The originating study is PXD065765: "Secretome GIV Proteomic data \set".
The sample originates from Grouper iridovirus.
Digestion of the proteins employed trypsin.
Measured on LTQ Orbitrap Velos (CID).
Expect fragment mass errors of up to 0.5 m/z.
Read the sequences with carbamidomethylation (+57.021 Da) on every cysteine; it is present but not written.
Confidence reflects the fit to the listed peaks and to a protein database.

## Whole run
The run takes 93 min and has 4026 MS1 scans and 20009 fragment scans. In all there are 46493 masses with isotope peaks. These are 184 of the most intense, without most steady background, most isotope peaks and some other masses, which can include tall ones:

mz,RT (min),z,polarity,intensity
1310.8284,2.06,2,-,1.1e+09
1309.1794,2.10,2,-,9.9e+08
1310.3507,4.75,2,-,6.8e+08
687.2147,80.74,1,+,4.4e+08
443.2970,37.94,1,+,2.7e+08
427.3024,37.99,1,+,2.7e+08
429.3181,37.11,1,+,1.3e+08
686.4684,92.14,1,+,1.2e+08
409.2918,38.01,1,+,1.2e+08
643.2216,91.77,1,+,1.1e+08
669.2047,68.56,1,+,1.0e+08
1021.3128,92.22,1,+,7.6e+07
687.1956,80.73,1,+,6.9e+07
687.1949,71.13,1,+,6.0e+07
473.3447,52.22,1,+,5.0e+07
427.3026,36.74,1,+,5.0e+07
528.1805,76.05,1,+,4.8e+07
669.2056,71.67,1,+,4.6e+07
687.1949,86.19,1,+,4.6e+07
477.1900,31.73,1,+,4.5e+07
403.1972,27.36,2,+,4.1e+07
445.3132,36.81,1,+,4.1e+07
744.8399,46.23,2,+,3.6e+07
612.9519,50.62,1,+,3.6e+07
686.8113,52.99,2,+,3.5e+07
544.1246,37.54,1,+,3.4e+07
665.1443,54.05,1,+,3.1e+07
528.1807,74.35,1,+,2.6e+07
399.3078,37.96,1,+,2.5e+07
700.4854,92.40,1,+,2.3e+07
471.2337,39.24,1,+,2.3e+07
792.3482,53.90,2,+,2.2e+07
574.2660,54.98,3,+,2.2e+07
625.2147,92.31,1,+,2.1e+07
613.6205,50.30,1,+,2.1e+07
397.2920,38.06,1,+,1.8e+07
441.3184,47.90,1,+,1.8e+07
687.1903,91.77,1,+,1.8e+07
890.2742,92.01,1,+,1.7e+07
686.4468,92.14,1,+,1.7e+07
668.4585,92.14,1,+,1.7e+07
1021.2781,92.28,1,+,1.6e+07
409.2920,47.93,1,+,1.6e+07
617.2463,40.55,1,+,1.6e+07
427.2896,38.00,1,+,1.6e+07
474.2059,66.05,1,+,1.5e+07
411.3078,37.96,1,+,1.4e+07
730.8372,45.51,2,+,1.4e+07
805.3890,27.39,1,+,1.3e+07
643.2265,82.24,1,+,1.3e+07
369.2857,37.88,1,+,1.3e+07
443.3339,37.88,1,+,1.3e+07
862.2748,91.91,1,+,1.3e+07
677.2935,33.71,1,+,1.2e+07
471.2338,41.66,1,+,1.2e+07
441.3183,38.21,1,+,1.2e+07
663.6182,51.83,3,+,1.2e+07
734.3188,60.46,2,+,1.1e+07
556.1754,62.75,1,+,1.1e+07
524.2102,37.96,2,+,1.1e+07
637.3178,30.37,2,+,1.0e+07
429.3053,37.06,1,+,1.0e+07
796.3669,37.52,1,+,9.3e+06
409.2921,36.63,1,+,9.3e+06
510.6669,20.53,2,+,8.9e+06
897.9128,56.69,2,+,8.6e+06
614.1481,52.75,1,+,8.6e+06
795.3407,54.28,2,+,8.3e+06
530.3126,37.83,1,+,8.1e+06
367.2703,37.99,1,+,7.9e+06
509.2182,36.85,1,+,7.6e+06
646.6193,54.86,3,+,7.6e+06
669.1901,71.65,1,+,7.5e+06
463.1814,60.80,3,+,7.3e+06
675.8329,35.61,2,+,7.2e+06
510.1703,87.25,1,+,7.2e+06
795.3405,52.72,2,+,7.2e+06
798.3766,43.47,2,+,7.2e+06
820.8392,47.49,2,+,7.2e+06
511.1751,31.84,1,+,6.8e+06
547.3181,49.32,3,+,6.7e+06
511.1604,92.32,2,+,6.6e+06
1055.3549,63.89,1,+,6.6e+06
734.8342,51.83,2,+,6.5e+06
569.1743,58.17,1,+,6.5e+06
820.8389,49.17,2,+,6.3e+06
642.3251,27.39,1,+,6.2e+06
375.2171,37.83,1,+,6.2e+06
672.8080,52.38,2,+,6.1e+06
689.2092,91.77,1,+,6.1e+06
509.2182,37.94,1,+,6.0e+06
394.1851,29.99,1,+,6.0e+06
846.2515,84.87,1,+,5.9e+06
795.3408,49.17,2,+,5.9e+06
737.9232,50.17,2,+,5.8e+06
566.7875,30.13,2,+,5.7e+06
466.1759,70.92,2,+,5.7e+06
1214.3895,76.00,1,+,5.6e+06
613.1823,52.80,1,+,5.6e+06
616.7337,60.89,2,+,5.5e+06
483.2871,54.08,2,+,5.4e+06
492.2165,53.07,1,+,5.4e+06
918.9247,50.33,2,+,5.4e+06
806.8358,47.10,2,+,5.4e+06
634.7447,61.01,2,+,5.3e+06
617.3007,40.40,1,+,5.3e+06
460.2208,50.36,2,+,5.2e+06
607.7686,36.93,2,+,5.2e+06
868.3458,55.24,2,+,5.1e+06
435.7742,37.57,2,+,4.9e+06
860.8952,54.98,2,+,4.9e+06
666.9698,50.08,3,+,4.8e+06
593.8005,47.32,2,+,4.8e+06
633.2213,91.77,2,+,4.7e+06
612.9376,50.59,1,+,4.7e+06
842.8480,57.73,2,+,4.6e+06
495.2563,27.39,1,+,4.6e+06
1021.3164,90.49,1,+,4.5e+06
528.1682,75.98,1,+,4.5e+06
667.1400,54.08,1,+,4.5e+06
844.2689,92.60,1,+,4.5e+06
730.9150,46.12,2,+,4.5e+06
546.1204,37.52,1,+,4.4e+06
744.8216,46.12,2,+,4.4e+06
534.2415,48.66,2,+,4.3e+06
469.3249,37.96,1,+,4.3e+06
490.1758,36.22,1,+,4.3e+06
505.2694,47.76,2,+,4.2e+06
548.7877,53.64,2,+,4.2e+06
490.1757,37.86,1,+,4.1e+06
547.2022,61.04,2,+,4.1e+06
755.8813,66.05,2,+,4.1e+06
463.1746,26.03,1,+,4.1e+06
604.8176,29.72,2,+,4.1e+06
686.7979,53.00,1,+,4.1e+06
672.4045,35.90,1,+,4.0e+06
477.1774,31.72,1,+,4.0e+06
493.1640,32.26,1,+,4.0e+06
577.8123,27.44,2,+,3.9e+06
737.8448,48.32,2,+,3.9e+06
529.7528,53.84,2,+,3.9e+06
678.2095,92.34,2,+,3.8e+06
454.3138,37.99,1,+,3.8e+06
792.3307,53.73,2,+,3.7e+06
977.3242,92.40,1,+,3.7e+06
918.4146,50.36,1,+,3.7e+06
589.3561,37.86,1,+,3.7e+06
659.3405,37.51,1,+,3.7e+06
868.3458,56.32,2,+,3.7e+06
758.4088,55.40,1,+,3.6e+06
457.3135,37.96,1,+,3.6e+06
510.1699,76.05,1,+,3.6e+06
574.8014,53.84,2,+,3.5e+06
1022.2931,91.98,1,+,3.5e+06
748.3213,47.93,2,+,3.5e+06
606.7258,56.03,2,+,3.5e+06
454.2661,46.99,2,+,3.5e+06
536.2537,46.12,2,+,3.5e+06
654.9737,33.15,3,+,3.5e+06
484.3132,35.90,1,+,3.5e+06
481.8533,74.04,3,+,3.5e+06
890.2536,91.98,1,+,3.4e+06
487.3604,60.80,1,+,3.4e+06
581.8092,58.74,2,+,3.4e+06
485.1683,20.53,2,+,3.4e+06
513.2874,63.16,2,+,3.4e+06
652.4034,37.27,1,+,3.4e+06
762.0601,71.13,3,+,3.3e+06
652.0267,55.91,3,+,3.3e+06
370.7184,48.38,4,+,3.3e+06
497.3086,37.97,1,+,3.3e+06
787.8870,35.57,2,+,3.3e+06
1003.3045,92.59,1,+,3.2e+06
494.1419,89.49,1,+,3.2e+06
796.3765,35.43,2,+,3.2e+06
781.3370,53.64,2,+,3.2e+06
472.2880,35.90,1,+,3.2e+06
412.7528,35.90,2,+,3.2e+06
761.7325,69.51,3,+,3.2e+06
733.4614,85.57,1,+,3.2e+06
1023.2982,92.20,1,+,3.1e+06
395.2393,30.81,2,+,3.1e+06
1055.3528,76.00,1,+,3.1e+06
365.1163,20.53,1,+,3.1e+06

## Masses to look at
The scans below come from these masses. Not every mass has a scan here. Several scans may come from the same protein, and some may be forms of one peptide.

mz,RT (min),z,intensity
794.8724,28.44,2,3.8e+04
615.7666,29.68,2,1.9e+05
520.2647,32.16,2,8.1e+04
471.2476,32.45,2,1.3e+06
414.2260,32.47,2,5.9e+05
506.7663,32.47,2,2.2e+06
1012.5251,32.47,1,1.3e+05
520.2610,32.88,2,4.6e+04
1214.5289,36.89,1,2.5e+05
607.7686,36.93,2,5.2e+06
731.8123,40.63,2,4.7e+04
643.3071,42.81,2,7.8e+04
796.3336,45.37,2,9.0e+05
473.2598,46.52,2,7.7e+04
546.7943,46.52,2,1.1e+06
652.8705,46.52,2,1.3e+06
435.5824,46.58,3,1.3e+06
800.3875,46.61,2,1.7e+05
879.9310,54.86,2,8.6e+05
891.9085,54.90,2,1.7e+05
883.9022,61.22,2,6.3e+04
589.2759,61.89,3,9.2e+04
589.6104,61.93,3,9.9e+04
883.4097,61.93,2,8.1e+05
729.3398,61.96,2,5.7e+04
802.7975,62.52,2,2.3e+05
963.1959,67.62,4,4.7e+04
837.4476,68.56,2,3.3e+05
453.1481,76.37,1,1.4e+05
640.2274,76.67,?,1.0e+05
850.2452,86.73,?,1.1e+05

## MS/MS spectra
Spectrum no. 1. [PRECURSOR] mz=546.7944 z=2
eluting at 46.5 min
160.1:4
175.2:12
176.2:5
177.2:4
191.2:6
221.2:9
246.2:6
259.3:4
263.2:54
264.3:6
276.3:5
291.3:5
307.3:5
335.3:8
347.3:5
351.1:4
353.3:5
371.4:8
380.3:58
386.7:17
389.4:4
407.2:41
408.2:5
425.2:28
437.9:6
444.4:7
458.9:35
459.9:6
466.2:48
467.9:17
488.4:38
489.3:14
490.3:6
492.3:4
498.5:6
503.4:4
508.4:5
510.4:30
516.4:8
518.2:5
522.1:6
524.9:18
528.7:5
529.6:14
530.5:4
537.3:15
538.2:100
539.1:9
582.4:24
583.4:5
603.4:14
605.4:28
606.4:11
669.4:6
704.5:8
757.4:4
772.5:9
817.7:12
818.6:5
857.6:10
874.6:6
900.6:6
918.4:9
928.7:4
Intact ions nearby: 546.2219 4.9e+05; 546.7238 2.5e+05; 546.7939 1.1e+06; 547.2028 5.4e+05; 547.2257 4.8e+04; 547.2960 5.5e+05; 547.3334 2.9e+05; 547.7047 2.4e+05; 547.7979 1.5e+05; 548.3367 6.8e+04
Proposed peptide: FADRDVITR (0.99)
From: Sema domain-containing protein (GIV87, Q5GAC9)
Assigned peaks: 538.2 = parent-H2O 2+, 380.3 = y6 2+, 488.4 = y4, 605.4 = b5, 603.4 = y5, 489.3 = y4 iso1, 817.7 = b7, 175.2 = y1, 606.4 = b5 iso1, 918.4 = b8, 704.5 = b6, 900.6 = b8-H2O, 191.2 = a2, 874.6 = y7, 276.3 = y2, 818.6 = b7 iso1, 389.4 = y3, 259.3 = y2-NH3

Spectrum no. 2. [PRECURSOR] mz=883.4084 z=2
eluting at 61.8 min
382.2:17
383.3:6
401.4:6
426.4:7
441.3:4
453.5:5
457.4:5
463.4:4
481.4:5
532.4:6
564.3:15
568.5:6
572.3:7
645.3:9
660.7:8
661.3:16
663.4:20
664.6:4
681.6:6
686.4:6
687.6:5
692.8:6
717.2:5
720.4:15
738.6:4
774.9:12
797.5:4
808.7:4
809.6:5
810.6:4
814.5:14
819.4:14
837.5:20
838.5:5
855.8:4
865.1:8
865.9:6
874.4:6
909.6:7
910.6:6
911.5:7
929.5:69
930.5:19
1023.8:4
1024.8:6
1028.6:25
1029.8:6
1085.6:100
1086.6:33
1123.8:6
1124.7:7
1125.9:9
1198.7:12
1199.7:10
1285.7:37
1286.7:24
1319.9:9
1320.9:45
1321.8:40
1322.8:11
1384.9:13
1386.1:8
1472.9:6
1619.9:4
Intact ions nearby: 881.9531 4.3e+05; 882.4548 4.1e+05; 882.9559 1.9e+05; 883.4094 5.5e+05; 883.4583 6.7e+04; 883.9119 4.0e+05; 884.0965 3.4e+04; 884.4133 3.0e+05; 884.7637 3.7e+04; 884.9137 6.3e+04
Proposed peptide: SMYVSLGVDQNDYFK (0.99)
From: Sema domain-containing protein (GIV87, Q5GAC9)
Assigned peaks: 1085.6 = y9, 929.5 = y7, 1285.7 = y11, 1086.6 = y9 iso1, 1028.6 = y8, 1286.7 = y11 iso1, 663.4 = b6-H2O, 837.5 = b8, 930.5 = y7 iso1, 382.2 = b3, 720.4 = b7-H2O, 819.4 = b8-H2O, 814.5 = y6, 1384.9 = y12, 1198.7 = y10, 774.9 = y13 2+, 1199.7 = y10 iso1, 911.5 = y7-H2O, 572.3 = y4, 1029.8 = y8 iso1, 681.6 = b6, 568.5 = b5, 874.4 = parent-H2O 2+, 686.4 = y5, 457.4 = y3, 838.5 = b8 iso1, 481.4 = b4, 809.6 = a8, 664.6 = b6-H2O iso1, 1619.9 = b14, 738.6 = b7, 463.4 = b4-H2O, 797.5 = y6-NH3

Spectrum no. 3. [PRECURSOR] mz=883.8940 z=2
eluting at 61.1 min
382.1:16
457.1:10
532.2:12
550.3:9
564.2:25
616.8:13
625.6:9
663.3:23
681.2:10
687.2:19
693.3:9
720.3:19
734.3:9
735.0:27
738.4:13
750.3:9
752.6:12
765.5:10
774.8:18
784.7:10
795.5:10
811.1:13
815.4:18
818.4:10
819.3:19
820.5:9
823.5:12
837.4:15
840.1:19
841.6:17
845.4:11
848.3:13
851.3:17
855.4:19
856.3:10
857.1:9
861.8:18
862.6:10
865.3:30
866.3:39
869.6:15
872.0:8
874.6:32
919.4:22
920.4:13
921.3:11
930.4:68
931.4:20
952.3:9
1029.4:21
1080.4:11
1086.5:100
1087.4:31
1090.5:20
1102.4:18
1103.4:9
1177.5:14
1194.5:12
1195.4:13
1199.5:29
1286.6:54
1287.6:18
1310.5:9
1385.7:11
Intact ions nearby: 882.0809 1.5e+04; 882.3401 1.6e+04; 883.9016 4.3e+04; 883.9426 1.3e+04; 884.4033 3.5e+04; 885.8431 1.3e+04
Compared with scan 2, the neutral mass is about 0.97 Da heavier. The peaks in common include scan 2's b3, b6, b7 and b8.
Proposed peptide: SMYVSLGVDQN(+0.98)DYFK (0.95)
From: Sema domain-containing protein (GIV87, Q5GAC9)
Assigned peaks: 1086.5 = y9, 930.4 = y7, 1286.6 = y11, 874.6 = parent-H2O 2+, 1087.4 = y9 iso1, 1199.5 = y10, 663.3 = b6-H2O, 1029.4 = y8, 931.4 = y7 iso1, 720.3 = b7-H2O, 819.3 = b8-H2O, 687.2 = y5, 815.4 = y6, 1287.6 = y11 iso1, 382.1 = b3, 837.4 = b8, 1177.5 = b11-H2O, 738.4 = b7, 1080.4 = b10, 1385.7 = y12, 681.2 = b6, 693.3 = y12 2+, 1310.5 = b12, 820.5 = b8-H2O iso1

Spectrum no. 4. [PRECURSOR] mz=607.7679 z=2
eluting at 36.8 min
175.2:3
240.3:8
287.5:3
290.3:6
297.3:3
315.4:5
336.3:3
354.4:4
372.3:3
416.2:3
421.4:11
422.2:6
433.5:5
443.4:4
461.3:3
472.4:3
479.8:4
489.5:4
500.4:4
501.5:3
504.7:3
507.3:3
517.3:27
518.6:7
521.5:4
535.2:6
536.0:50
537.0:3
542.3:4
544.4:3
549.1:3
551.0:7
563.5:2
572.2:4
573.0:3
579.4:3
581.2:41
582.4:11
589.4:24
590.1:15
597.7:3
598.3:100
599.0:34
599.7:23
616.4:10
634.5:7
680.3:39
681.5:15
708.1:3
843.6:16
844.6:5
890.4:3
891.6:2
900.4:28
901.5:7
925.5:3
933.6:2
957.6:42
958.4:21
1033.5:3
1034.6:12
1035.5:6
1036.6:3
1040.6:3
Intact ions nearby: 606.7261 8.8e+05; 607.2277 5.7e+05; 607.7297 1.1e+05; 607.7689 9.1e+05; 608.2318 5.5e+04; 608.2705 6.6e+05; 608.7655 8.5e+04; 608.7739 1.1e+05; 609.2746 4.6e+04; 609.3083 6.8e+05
Proposed peptide: GSIGGYVCMDR (0.99)
From: Fibroblast growth factor 22 (GIV78, Q5GAD8)
Assigned peaks: 598.3 = parent-H2O 2+, 536.0 = y9 2+, 957.6 = y8, 581.2 = y4, 680.3 = y5, 900.4 = y7, 517.3 = b6-H2O, 958.4 = y8 iso1, 843.6 = y6, 681.5 = y5 iso1, 421.4 = y3, 582.4 = y4 iso1, 616.4 = b7-H2O, 240.3 = b3-H2O, 634.5 = b7, 901.5 = y7 iso1, 535.2 = b6, 290.3 = y2, 315.4 = b4, 844.6 = y6 iso1, 354.4 = b5-H2O, 1040.6 = b10, 175.2 = y1, 925.5 = b9, 297.3 = b4-H2O, 372.3 = b5

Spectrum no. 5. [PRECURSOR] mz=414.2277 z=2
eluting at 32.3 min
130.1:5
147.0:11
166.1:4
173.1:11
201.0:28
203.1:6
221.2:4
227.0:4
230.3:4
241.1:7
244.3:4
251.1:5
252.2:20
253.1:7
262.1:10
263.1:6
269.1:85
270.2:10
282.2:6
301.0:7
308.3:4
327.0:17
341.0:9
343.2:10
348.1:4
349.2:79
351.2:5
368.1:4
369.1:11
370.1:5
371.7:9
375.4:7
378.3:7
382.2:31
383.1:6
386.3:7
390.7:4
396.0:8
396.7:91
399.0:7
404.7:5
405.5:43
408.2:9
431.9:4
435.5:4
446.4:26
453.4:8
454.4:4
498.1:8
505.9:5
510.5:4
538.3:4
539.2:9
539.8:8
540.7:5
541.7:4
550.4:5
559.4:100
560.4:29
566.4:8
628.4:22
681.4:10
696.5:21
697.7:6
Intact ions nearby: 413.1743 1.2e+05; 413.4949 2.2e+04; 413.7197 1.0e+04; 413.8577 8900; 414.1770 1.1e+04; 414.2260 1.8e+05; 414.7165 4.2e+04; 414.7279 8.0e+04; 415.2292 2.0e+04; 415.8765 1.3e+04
Proposed peptide: MHLAIDK (0.99)
From: Fibroblast growth factor 22 (GIV78, Q5GAD8)
Assigned peaks: 559.4 = y5, 269.1 = b2, 349.2 = y6 2+, 405.5 = parent-H2O 2+, 382.2 = b3, 560.4 = y5 iso1, 446.4 = y4, 696.5 = y6, 262.1 = y2, 681.4 = b6, 566.4 = b5, 453.4 = b4, 241.1 = a2, 375.4 = y3, 383.1 = b3 iso1, 130.1 = y1-NH3, 251.1 = b2-H2O, 538.3 = a5

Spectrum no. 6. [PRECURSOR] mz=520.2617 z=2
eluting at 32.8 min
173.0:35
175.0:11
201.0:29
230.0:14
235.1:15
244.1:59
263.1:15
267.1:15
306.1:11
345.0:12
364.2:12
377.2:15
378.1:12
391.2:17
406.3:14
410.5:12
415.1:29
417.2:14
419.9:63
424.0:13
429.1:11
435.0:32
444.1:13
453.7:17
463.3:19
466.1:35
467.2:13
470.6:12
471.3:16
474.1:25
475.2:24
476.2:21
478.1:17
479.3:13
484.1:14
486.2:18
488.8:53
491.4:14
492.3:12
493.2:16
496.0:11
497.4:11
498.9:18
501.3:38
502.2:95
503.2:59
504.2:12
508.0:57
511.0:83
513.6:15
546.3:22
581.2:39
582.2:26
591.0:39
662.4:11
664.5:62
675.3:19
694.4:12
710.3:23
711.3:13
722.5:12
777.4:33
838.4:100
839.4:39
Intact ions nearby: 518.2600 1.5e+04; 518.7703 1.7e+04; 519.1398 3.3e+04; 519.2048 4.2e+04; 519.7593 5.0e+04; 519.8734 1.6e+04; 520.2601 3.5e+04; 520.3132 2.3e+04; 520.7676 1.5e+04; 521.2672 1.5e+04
Proposed peptide: VYDGPGIYR (0.70)
From: Sema domain-containing protein (GIV87, Q5GAC9), if the peptide is right
Assigned peaks: 511.0 = parent-H2O 2+, 508.0 = y4, 777.4 = y7, 435.0 = b4, 235.1 = a2, 263.1 = b2, 175.0 = y1, 662.4 = y6

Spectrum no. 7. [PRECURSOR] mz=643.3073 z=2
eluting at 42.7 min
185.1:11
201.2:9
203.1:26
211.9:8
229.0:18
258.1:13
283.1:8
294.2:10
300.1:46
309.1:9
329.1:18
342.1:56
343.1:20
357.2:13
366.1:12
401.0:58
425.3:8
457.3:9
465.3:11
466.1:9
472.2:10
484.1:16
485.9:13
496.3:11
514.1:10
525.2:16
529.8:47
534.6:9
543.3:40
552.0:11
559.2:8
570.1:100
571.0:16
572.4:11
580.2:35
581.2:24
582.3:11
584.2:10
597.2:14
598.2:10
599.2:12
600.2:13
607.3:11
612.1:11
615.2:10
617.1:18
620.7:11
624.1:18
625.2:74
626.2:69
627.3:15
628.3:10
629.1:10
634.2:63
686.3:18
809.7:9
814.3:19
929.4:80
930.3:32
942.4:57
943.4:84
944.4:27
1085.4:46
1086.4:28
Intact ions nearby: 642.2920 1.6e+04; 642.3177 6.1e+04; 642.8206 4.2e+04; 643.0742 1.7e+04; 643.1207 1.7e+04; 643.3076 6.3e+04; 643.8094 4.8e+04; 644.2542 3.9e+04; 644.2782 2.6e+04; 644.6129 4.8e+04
Against scan 2, the neutral mass is about 480.20 Da lighter. Recurring here: that scan's y3, y4, y5, y6, y7 and y9. Shifted by that mass: scan 2's b6 to 201.2 (b2 here), b7 to 258.1 (b3 here), b8 to 357.2 (b4 here).
Proposed peptide: SLGVDQNDYFK (0.99)
From: Sema domain-containing protein (GIV87, Q5GAC9)
Assigned peaks: 929.4 = y7, 634.2 = parent-H2O 2+, 1085.4 = y9, 543.3 = y9 2+, 930.3 = y7 iso1, 1086.4 = y9 iso1, 814.3 = y6, 329.1 = a4, 686.3 = y5, 357.2 = b4, 600.2 = b6, 258.1 = b3, 465.3 = y7 2+, 572.4 = y4, 294.2 = y2, 472.2 = b5, 457.3 = y3, 201.2 = b2

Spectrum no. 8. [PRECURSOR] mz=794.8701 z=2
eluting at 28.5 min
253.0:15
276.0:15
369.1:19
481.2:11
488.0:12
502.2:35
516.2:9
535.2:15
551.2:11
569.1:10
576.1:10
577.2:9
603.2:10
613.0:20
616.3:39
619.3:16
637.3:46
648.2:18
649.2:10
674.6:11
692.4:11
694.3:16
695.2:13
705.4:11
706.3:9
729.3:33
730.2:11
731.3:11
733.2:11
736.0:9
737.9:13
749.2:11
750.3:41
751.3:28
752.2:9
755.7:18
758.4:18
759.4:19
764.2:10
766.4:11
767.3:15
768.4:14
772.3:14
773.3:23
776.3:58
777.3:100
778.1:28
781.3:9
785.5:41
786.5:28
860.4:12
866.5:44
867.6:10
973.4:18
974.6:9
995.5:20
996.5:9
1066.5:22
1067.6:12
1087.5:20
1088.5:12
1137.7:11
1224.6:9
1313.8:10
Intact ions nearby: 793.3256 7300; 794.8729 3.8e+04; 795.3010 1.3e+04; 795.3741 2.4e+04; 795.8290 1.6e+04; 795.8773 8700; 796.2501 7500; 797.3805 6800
Proposed peptide: NSYSAAEHLNPETR (0.99)
From: Fibroblast growth factor 22 (GIV78, Q5GAD8)
Assigned peaks: 866.5 = y7, 785.5 = parent-H2O 2+, 616.3 = y5, 502.2 = y4, 729.3 = y6, 1066.5 = y9, 613.0 = y11 2+, 995.5 = y8, 1087.5 = b10, 973.4 = b9, 694.3 = y12 2+, 737.9 = y13 2+, 1088.5 = b10 iso1, 1067.6 = y9 iso1, 860.4 = b8, 730.2 = y6 iso1, 705.4 = b7-H2O, 1137.7 = y10, 867.6 = y7 iso1, 996.5 = y8 iso1, 974.6 = b9 iso1, 1224.6 = y11

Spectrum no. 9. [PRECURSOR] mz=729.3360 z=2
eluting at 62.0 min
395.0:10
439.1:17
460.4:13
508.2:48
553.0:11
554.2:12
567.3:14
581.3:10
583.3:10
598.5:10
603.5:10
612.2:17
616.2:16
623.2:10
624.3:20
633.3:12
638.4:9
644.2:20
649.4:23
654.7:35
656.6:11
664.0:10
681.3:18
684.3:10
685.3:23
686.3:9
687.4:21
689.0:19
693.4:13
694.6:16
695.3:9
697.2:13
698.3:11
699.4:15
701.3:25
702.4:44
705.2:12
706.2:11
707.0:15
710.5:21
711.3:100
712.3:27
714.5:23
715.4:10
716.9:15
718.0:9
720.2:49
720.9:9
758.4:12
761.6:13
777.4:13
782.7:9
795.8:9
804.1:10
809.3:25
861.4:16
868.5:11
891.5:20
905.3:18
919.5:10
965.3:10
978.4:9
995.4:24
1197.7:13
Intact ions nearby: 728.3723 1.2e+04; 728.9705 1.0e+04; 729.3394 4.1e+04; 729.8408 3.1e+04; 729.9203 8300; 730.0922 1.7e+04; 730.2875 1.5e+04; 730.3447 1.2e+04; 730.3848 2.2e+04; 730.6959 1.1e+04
Proposed peptide: NFYQQQWTTEL (0.60)
From: Sema domain-containing protein (GIV87, Q5GAC9), if the peptide is right
Assigned peaks: 720.2 = parent-H2O 2+, 809.3 = b6, 995.4 = b7, 649.4 = y5, 905.3 = y7, 681.3 = b5, 777.4 = y6, 978.4 = b7-NH3

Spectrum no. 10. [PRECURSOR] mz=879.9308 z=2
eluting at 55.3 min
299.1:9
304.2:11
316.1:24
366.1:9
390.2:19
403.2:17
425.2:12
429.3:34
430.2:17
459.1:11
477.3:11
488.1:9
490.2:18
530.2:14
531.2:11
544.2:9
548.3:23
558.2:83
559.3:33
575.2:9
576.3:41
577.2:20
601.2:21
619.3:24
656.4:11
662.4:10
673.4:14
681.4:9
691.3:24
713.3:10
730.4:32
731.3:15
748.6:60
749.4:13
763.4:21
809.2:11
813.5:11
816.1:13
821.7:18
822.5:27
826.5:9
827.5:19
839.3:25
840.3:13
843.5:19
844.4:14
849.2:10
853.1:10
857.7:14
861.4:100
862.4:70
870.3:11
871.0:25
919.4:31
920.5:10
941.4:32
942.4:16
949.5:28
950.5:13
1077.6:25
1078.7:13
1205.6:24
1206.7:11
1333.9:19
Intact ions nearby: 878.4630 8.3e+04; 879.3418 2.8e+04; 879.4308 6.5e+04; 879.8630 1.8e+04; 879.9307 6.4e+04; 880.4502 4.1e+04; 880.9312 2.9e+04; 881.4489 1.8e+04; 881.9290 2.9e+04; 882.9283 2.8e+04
Proposed peptide: NFYQQQWTTELTAK isolated at M+1 (0.99)
From: Sema domain-containing protein (GIV87, Q5GAC9)
Assigned peaks: 748.6 = y12 2+, 949.5 = y8, 822.5 = y13 2+, 1077.6 = y9, 1205.6 = y10, 763.4 = y7, 1333.9 = y11, 950.5 = y8 iso1, 1078.7 = y9 iso1, 425.2 = b3, 1206.7 = y10 iso1, 809.2 = b6, 662.4 = y6, 544.2 = y5-NH3, 681.4 = b5

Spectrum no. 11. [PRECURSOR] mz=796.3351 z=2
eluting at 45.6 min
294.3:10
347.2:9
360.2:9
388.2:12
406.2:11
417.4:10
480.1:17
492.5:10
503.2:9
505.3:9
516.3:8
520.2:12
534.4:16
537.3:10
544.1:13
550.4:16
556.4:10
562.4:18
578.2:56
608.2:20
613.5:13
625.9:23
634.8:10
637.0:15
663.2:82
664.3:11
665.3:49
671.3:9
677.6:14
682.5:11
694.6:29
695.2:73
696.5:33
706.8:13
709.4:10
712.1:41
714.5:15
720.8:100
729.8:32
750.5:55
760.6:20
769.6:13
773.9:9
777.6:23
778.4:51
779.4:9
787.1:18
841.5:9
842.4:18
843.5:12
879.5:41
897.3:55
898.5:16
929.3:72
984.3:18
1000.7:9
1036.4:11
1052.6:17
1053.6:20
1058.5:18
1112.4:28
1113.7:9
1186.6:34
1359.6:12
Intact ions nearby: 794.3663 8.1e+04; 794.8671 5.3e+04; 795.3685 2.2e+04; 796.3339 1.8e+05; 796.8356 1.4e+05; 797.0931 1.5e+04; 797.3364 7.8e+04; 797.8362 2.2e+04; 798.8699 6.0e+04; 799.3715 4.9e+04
Proposed peptide: EYLQESFSQCSVD (0.99)
From: Ig-like domain-containing protein (GIV14, Q5GAK2)
Assigned peaks: 663.2 = b5, 695.2 = y6, 929.3 = y8, 897.3 = b7, 1186.6 = y10, 1112.4 = b9, 608.2 = y5, 842.4 = y7, 984.3 = b8, 480.1 = y4, 898.5 = b7 iso1, 843.5 = y7 iso1, 388.2 = b3-H2O, 1359.6 = b11, 406.2 = b3, 664.3 = b5 iso1, 516.3 = b4-H2O

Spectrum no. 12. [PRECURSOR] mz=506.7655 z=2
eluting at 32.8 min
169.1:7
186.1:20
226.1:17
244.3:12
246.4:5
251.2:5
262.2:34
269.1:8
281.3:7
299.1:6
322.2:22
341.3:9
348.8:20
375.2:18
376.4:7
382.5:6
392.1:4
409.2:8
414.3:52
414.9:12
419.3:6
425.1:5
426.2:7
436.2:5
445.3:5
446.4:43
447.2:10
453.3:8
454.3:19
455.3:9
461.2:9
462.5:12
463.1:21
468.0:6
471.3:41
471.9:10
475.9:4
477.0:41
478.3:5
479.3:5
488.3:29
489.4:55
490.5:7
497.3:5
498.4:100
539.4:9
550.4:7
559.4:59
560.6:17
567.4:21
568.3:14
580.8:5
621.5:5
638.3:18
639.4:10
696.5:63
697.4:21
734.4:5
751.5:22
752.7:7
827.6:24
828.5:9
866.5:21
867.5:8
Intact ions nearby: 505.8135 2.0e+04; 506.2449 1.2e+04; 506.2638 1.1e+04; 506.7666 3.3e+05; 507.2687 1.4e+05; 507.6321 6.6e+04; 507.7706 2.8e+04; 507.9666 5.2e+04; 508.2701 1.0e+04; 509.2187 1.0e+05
Against scan 5, this peptide measures about 185.08 Da heavier. The two peak together, so the shorter may have broken off the longer in the ion source. Recurring here: scan 5's y2, y3, y4, y5, y6 and y6 2+. Shifted by that mass: that scan's b2 to 454.3 (b4 here), b3 to 567.4 (b5 here), b4 to 638.3 (b6 here), b5 to 751.5 (b7 here), b6 to 866.5 (b8 here).
Proposed peptide: ANMHLAIDK (0.99)
From: Fibroblast growth factor 22 (GIV78, Q5GAD8)
Assigned peaks: 696.5 = y6, 559.4 = y5, 414.3 = y7 2+, 446.4 = y4, 471.3 = y8 2+, 262.2 = y2, 827.6 = y7, 751.5 = b7, 866.5 = b8, 697.4 = y6 iso1, 567.4 = b5, 186.1 = b2, 348.8 = y6 2+, 454.3 = b4, 375.2 = y3, 638.3 = b6, 560.6 = y5 iso1, 244.3 = y2-H2O, 447.2 = y4 iso1, 639.4 = b6 iso1, 828.5 = y7 iso1, 539.4 = a5, 867.5 = b8 iso1, 752.7 = b7 iso1, 550.4 = b5-NH3, 169.1 = b2-NH3, 299.1 = b3-H2O, 621.5 = b6-NH3, 734.4 = b7-NH3, 436.2 = b4-H2O

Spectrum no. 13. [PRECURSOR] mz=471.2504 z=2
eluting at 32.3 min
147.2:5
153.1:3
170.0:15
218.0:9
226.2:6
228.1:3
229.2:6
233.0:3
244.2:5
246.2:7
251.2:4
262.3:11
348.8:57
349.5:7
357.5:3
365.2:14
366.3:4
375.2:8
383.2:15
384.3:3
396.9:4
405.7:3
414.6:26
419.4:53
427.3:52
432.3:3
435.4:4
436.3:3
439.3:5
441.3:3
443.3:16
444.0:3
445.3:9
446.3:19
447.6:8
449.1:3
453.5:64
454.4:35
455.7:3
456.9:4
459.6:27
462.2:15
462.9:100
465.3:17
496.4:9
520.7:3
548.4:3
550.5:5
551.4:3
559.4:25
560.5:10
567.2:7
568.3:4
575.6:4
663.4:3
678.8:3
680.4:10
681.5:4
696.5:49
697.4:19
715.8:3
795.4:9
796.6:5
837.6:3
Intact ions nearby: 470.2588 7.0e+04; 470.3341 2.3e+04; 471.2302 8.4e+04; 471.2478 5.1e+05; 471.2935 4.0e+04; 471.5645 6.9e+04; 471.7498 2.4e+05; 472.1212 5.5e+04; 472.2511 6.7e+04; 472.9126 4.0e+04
Compared with scan 12, this peptide measures about 71.03 Da lighter. The two peak together, so the shorter may have broken off the longer in the ion source. Recurring here: scan 12's y2, y3, y4, y5, y6, y6 2+ and y7 2+. Shifted by that mass: that scan's b4 to 383.2 (b3 here), b5 to 496.4 (b4 here), b6 to 567.2 (b5 here), b7 to 680.4 (b6 here), b8 to 795.4 (b7 here).
Proposed peptide: NMHLAIDK (0.99)
From: Fibroblast growth factor 22 (GIV78, Q5GAD8)
Assigned peaks: 348.8 = y6 2+, 696.5 = y6, 414.6 = y7 2+, 559.4 = y5, 446.3 = y4, 697.4 = y6 iso1, 383.2 = b3, 462.2 = parent-H2O 2+, 365.2 = b3-H2O, 262.3 = y2, 560.5 = y5 iso1, 680.4 = b6, 795.4 = b7, 218.0 = a2, 496.4 = b4, 375.2 = y3, 567.2 = b5, 246.2 = b2, 229.2 = b2-NH3, 244.2 = y2-H2O, 147.2 = y1, 681.5 = b6 iso1, 384.3 = b3 iso1, 228.1 = b2-H2O, 663.4 = b6-NH3

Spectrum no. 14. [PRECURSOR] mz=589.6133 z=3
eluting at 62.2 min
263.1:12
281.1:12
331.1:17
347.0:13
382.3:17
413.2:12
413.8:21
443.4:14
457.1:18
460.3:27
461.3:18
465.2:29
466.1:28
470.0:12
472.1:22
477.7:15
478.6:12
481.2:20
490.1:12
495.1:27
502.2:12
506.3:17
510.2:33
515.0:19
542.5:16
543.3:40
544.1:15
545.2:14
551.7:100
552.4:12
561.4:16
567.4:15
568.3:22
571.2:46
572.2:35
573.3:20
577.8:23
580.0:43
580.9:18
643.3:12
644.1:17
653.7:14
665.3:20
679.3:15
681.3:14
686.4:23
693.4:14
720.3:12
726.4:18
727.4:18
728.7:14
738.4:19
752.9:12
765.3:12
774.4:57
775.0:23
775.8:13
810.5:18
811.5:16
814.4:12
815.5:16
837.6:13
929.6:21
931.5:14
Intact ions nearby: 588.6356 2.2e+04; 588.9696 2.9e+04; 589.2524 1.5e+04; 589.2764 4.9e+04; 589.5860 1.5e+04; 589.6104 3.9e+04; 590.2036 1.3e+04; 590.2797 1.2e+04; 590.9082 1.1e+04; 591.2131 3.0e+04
Proposed peptide: SMYVSLGVDQNDYFK isolated at M+1 (0.99)
From: Sema domain-containing protein (GIV87, Q5GAC9)
Assigned peaks: 774.4 = y13 2+, 543.3 = y9 2+, 465.2 = y7 2+, 686.4 = y5, 568.3 = b5, 481.2 = b4, 738.4 = b7, 515.0 = y8 2+, 810.5 = b14 2+, 681.3 = b6, 814.4 = y6, 720.3 = b7-H2O, 643.3 = y11 2+

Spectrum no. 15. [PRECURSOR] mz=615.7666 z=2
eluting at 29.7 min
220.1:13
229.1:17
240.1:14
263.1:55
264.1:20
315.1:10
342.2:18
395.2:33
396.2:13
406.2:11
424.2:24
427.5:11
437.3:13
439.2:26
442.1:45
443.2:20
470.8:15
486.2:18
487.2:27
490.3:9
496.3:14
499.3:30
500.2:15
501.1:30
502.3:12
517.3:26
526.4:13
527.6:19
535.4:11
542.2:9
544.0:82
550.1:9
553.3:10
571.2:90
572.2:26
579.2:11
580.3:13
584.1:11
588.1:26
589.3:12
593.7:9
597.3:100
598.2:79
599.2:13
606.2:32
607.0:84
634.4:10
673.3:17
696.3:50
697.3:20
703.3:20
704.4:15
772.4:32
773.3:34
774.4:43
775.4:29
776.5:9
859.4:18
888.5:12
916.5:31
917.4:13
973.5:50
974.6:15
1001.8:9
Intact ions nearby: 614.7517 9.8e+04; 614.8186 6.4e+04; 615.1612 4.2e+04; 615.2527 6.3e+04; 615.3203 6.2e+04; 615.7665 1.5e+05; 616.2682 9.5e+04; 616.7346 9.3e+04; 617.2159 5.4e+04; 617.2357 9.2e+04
Against scan 4, the neutral mass is about 16.00 Da heavier. Shared peaks include that scan's b4, b6 and b7. Moved by the same mass: scan 4's y3 to 437.3, y4 to 597.3, y5 to 696.3, y6 to 859.4, y7 to 916.5.
Proposed peptide: GSIGGYVCM(+15.99)DR (0.99)
From: Fibroblast growth factor 22 (GIV78, Q5GAD8)
Assigned peaks: 597.3 = y4, 607.0 = parent-H2O 2+, 544.0 = y9 2+, 696.3 = y5, 973.5 = y8, 916.5 = y7, 487.2 = y8 2+, 517.3 = b6-H2O, 697.3 = y5 iso1, 859.4 = y6, 974.6 = y8 iso1, 240.1 = b3-H2O, 437.3 = y3, 580.3 = y4-NH3, 917.4 = y7 iso1, 535.4 = b6, 315.1 = b4, 634.4 = b7

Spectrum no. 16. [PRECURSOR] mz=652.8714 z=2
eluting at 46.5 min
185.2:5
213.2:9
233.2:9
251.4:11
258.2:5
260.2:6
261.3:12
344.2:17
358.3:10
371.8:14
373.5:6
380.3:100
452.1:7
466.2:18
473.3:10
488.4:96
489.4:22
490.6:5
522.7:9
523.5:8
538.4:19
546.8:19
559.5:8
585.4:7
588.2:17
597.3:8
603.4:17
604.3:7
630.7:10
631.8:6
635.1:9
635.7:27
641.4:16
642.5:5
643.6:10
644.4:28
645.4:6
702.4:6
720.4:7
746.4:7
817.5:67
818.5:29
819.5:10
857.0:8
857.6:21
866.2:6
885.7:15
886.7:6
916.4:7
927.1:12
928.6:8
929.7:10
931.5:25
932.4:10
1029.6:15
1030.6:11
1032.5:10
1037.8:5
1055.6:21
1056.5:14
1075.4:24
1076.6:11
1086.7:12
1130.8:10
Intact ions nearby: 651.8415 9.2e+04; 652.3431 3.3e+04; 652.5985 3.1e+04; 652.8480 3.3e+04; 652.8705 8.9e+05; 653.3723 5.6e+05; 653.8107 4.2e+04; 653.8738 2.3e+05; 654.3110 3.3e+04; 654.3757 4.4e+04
Compared with scan 1, this peptide measures about 212.15 Da heavier. The two peak together, so the shorter may have broken off the longer in the ion source. Recurring here: scan 1's y4, y5 and y6 2+. Moved by the same mass: that scan's b5 to 817.5 (b7 here), b6 to 916.4 (b8 here), b7 to 1029.6 (b9 here), b8 to 1130.8 (b10 here).
Proposed peptide: LVFADRDVITR (0.99)
From: Sema domain-containing protein (GIV87, Q5GAC9)
Assigned peaks: 380.3 = y6 2+, 488.4 = y4, 817.5 = b7, 818.5 = b7 iso1, 489.4 = y4 iso1, 546.8 = y9 2+, 603.4 = y5, 1029.6 = b9, 1030.6 = b9 iso1, 473.3 = y8 2+, 1130.8 = b10, 213.2 = b2, 928.6 = y8-NH3, 916.4 = b8, 604.3 = y5 iso1, 585.4 = y5-H2O, 702.4 = b6, 185.2 = a2, 258.2 = y2-H2O

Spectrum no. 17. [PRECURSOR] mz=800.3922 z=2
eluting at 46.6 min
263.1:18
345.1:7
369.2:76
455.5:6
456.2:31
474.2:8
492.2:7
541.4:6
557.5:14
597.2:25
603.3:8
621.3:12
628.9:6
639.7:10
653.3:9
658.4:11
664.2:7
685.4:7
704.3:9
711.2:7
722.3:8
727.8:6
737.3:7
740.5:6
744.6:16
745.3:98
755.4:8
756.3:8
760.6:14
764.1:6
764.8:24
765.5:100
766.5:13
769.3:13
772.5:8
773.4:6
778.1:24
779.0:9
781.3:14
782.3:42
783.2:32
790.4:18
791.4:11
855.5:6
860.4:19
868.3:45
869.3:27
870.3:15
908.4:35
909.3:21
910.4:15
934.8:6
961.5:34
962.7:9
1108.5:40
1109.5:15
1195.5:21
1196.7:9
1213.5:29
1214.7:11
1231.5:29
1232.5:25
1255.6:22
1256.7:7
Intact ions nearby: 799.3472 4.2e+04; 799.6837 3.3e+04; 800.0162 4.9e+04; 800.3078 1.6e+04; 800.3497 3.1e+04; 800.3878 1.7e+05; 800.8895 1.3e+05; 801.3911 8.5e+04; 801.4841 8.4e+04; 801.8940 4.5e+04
Proposed peptide: TTAAFFTDSTTSPPR (0.99)
From: Sema domain-containing protein (GIV87, Q5GAC9)
Assigned peaks: 745.3 = y7, 369.2 = y3, 1108.5 = y10, 961.5 = y9, 456.2 = y4, 1213.5 = b12-H2O, 1231.5 = b12, 1232.5 = b12 iso1, 1255.6 = y11, 860.4 = y8, 1109.5 = y10 iso1, 621.3 = b6-H2O, 1214.7 = b12-H2O iso1, 658.4 = y6, 962.7 = y9 iso1, 474.2 = b5-H2O, 722.3 = b7-H2O, 345.1 = b4, 492.2 = b5, 1256.7 = y11 iso1, 855.5 = b8, 740.5 = b7

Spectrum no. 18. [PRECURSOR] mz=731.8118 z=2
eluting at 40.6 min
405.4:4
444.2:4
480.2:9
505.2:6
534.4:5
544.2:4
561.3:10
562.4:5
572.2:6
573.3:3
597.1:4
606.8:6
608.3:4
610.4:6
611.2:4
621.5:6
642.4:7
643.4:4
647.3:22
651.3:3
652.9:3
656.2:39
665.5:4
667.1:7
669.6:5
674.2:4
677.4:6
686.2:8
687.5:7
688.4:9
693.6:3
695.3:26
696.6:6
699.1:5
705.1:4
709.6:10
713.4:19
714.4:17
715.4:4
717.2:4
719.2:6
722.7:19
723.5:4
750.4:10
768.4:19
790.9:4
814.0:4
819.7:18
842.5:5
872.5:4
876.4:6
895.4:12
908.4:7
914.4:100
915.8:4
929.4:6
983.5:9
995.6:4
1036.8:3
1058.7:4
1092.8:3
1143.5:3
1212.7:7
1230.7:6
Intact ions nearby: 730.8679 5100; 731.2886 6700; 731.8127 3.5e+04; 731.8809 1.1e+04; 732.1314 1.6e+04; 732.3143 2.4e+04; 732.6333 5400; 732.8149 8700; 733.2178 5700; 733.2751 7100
Compared with scan 11, the neutral mass is about 129.05 Da lighter. The peaks in common include scan 11's y4, y5, y6 and y8. Shifted by that mass: scan 11's b5 to 534.4 (b4 here), b7 to 768.4 (b6 here), b9 to 983.5 (b8 here).
Proposed peptide: YLQESFSQCSVD (0.99)
From: Ig-like domain-containing protein (GIV14, Q5GAK2)
Assigned peaks: 695.3 = y6, 768.4 = b6, 722.7 = parent-H2O 2+, 750.4 = b6-H2O, 983.5 = b8, 480.2 = y4, 929.4 = y8, 534.4 = b4, 608.3 = y5, 405.4 = b3, 1143.5 = b9

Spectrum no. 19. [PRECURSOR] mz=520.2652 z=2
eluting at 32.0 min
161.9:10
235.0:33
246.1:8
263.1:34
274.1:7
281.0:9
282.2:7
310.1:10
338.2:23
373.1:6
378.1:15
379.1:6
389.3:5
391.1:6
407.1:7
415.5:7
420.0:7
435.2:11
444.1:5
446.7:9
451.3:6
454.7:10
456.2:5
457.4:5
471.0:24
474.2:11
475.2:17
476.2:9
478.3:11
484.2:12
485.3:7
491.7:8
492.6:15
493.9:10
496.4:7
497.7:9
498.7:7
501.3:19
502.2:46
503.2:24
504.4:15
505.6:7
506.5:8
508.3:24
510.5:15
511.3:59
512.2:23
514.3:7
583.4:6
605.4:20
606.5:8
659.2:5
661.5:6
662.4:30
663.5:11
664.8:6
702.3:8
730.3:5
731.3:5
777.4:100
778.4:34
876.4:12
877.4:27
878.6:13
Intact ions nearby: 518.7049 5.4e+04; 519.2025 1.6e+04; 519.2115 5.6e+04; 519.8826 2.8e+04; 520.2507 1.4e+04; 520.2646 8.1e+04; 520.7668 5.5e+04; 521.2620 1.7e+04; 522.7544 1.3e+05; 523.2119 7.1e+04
Proposed peptide: VYDGPGIYR (0.99)
From: Sema domain-containing protein (GIV87, Q5GAC9)
Assigned peaks: 777.4 = y7, 511.3 = parent-H2O 2+, 778.4 = y7 iso1, 263.1 = b2, 235.0 = a2, 662.4 = y6, 508.3 = y4, 471.0 = y8 2+, 338.2 = y2, 605.4 = y5, 378.1 = b3, 435.2 = b4, 663.5 = y6 iso1, 606.5 = y5 iso1, 702.3 = b7, 514.3 = b5-H2O, 451.3 = y3, 389.3 = y7 2+

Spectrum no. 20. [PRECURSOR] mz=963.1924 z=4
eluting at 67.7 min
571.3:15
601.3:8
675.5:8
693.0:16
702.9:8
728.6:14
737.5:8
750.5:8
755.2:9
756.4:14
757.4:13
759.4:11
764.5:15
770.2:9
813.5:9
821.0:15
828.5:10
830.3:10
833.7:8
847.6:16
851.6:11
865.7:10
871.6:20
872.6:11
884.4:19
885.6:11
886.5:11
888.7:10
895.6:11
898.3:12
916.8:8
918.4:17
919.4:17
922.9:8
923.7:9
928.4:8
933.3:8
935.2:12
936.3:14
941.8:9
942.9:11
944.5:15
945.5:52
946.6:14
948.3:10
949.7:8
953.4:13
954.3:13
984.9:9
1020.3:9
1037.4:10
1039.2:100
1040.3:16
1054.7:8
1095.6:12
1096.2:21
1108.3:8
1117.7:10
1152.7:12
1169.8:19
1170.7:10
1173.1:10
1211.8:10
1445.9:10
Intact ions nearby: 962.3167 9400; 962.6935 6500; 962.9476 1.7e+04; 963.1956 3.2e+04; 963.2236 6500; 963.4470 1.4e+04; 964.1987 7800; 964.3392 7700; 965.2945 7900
Proposed peptide: TTYVQSDCVFN(+0.98)ETLLPNNYNSYSAAEHLNPETR isolated at M+1 (0.15) or TTYVQSDCVFNETLLPN(+0.98)NYNSYSAAEHLNPETR isolated at M+1 (0.15) or TTYVQSDCVFNETLLPNNYNSYSAAEHLNPETR isolated at M+2 (0.10)
A deamidated peptide is hard to tell from a heavier isotope of the unmodified one.
From: Fibroblast growth factor 22 (GIV78, Q5GAD8), if the peptide is right
Assigned peaks (best match): 1039.2 = y18 2+, 1095.6 = y19 2+, 1037.4 = b9-NH3, 1054.7 = b9

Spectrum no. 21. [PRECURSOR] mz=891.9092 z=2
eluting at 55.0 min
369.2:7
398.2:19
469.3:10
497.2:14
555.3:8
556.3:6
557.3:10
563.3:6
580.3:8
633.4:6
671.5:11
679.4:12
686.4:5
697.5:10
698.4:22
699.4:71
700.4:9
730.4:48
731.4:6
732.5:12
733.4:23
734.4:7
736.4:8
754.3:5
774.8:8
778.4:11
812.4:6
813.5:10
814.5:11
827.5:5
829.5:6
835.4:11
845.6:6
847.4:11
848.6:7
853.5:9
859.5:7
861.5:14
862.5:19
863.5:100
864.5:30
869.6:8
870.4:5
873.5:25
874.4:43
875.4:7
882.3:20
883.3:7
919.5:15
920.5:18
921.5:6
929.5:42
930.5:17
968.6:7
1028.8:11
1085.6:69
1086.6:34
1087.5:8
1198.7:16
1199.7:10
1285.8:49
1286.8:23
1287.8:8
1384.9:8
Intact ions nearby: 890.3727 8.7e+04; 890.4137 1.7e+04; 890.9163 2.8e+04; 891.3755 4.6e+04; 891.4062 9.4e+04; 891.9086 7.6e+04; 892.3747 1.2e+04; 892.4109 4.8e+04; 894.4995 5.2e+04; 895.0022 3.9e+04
Proposed peptide: SM(+15.99)YVSLGVDQNDYFK isolated at M+1 (0.99)
From: Sema domain-containing protein (GIV87, Q5GAC9)
Assigned peaks: 1085.6 = y9, 1285.8 = y11, 929.5 = y7, 1086.6 = y9 iso1, 1286.8 = y11 iso1, 882.3 = parent-H2O 2+, 398.2 = b3, 930.5 = y7 iso1, 1198.7 = y10, 497.2 = b4, 679.4 = b6-H2O, 814.5 = y6, 835.4 = b8-H2O, 697.5 = b6, 1199.7 = y10 iso1, 469.3 = a4, 853.5 = b8, 555.3 = y4-NH3, 736.4 = b7-H2O, 968.6 = b9, 754.3 = b7, 686.4 = y5

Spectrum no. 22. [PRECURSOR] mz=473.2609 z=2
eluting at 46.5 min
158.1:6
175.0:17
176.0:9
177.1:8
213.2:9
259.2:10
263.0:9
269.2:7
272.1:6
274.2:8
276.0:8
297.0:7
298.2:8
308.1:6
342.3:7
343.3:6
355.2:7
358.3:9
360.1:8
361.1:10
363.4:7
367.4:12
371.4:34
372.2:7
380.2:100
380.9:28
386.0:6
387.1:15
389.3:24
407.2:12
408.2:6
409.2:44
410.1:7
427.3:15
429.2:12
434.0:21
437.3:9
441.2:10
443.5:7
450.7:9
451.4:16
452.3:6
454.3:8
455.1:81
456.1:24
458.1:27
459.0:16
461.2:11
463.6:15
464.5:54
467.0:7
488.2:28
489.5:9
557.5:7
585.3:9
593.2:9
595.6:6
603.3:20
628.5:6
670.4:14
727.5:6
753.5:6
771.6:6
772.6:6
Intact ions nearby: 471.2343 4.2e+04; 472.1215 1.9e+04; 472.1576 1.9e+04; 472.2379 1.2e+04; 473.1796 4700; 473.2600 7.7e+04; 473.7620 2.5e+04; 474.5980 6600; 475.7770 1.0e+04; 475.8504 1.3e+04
Compared with scan 1, this peptide measures about 147.07 Da lighter. The two peak together, so the shorter may have broken off the longer in the ion source. Shared peaks include that scan's y1, y2, y3, y4, y5 and y6 2+. Moved by the same mass: scan 1's b5 to 458.1 (b4 here), b7 to 670.4 (b6 here).
Proposed peptide: ADRDVITR (0.99)
From: Sema domain-containing protein (GIV87, Q5GAC9)
Assigned peaks: 380.2 = y6 2+, 464.5 = parent-H2O 2+, 488.2 = y4, 458.1 = b4, 389.3 = y3, 603.3 = y5, 175.0 = y1, 670.4 = b6, 441.2 = b4-NH3, 585.3 = y5-H2O, 276.0 = y2, 158.1 = y1-NH3

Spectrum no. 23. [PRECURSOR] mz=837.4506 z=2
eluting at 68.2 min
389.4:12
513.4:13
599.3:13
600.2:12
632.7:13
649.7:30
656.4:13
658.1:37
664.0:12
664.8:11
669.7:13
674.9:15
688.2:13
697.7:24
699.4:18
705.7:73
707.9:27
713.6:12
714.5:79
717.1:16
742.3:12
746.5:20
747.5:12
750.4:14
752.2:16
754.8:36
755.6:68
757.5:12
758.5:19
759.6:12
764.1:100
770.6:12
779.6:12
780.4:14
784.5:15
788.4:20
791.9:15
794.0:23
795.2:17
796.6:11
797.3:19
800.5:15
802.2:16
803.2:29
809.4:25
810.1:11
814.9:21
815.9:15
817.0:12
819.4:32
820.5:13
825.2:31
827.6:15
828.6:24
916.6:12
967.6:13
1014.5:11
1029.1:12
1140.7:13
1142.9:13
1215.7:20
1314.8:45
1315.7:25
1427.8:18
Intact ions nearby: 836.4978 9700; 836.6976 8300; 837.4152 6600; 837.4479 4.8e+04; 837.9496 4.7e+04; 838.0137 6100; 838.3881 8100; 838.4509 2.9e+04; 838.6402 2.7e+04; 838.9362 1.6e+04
Proposed peptide: TAKTNNSAQWLVLVE (0.98)
From: Fibroblast growth factor 22 (GIV78, Q5GAD8)
Assigned peaks: 764.1 = b14 2+, 714.5 = b13 2+, 1314.8 = b12, 658.1 = b12 2+, 1315.7 = b12 iso1, 828.6 = parent-H2O 2+, 1215.7 = b11, 788.4 = b8, 758.5 = y6, 699.4 = b7-H2O, 1427.8 = b13, 916.6 = b9

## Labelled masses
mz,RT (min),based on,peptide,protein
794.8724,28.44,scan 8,NSYSAAEHLNPETR,GIV78
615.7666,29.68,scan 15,GSIGGYVCM(+15.99)DR,GIV78
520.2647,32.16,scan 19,VYDGPGIYR,GIV87
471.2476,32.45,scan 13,NMHLAIDK,GIV78
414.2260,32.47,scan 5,MHLAIDK,GIV78
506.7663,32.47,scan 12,ANMHLAIDK,GIV78
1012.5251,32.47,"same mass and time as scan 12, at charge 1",ANMHLAIDK,GIV78
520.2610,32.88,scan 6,VYDGPGIYR (uncertain),"GIV87, if the peptide is right"
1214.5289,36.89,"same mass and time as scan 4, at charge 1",GSIGGYVCMDR,GIV78
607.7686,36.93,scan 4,GSIGGYVCMDR,GIV78
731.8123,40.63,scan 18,YLQESFSQCSVD,GIV14
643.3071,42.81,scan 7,SLGVDQNDYFK,GIV87
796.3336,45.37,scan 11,EYLQESFSQCSVD,GIV14
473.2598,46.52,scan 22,ADRDVITR,GIV87
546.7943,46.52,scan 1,FADRDVITR,GIV87
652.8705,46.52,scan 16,LVFADRDVITR,GIV87
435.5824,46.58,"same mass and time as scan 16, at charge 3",LVFADRDVITR,GIV87
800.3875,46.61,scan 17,TTAAFFTDSTTSPPR,GIV87
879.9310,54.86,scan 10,NFYQQQWTTELTAK isolated at M+1,GIV87
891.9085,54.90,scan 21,SM(+15.99)YVSLGVDQNDYFK isolated at M+1,GIV87
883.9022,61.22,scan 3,SMYVSLGVDQN(+0.98)DYFK,GIV87
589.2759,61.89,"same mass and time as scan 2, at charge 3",SMYVSLGVDQNDYFK,GIV87
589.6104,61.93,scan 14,SMYVSLGVDQNDYFK isolated at M+1,GIV87
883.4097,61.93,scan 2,SMYVSLGVDQNDYFK,GIV87
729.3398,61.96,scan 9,NFYQQQWTTEL (uncertain),"GIV87, if the peptide is right"
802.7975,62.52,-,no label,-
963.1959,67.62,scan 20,TTYVQSDCVFN(+0.98)ETLLPNNYNSYSAAEHLNPETR isolated at M+1 (only a guess),"GIV78, if the peptide is right"
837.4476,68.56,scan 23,TAKTNNSAQWLVLVE,GIV78
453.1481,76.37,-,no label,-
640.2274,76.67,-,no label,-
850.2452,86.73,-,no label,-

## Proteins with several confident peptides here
- Scans 1, 2, 3, 7, 10, 14, 16, 17, 19, 21 and 22: 8 peptides of Sema domain-containing protein (GIV87, Q5GAC9). These scans cover residues 27-37, 97-111, 164-172, 242-255 and 311-325 of its 574 residues. Scans 6 and 9 may belong here too.
- Scans 4, 5, 8, 12, 13, 15 and 23: 6 peptides of Fibroblast growth factor 22 (GIV78, Q5GAD8). These scans cover residues 69-79, 106-128 and 138-152 of its 152 residues. Scan 20 may belong here too.
- Scans 11 and 18: 2 peptides of Ig-like domain-containing protein (GIV14, Q5GAK2). These scans cover residues 342-354 of its 354 residues.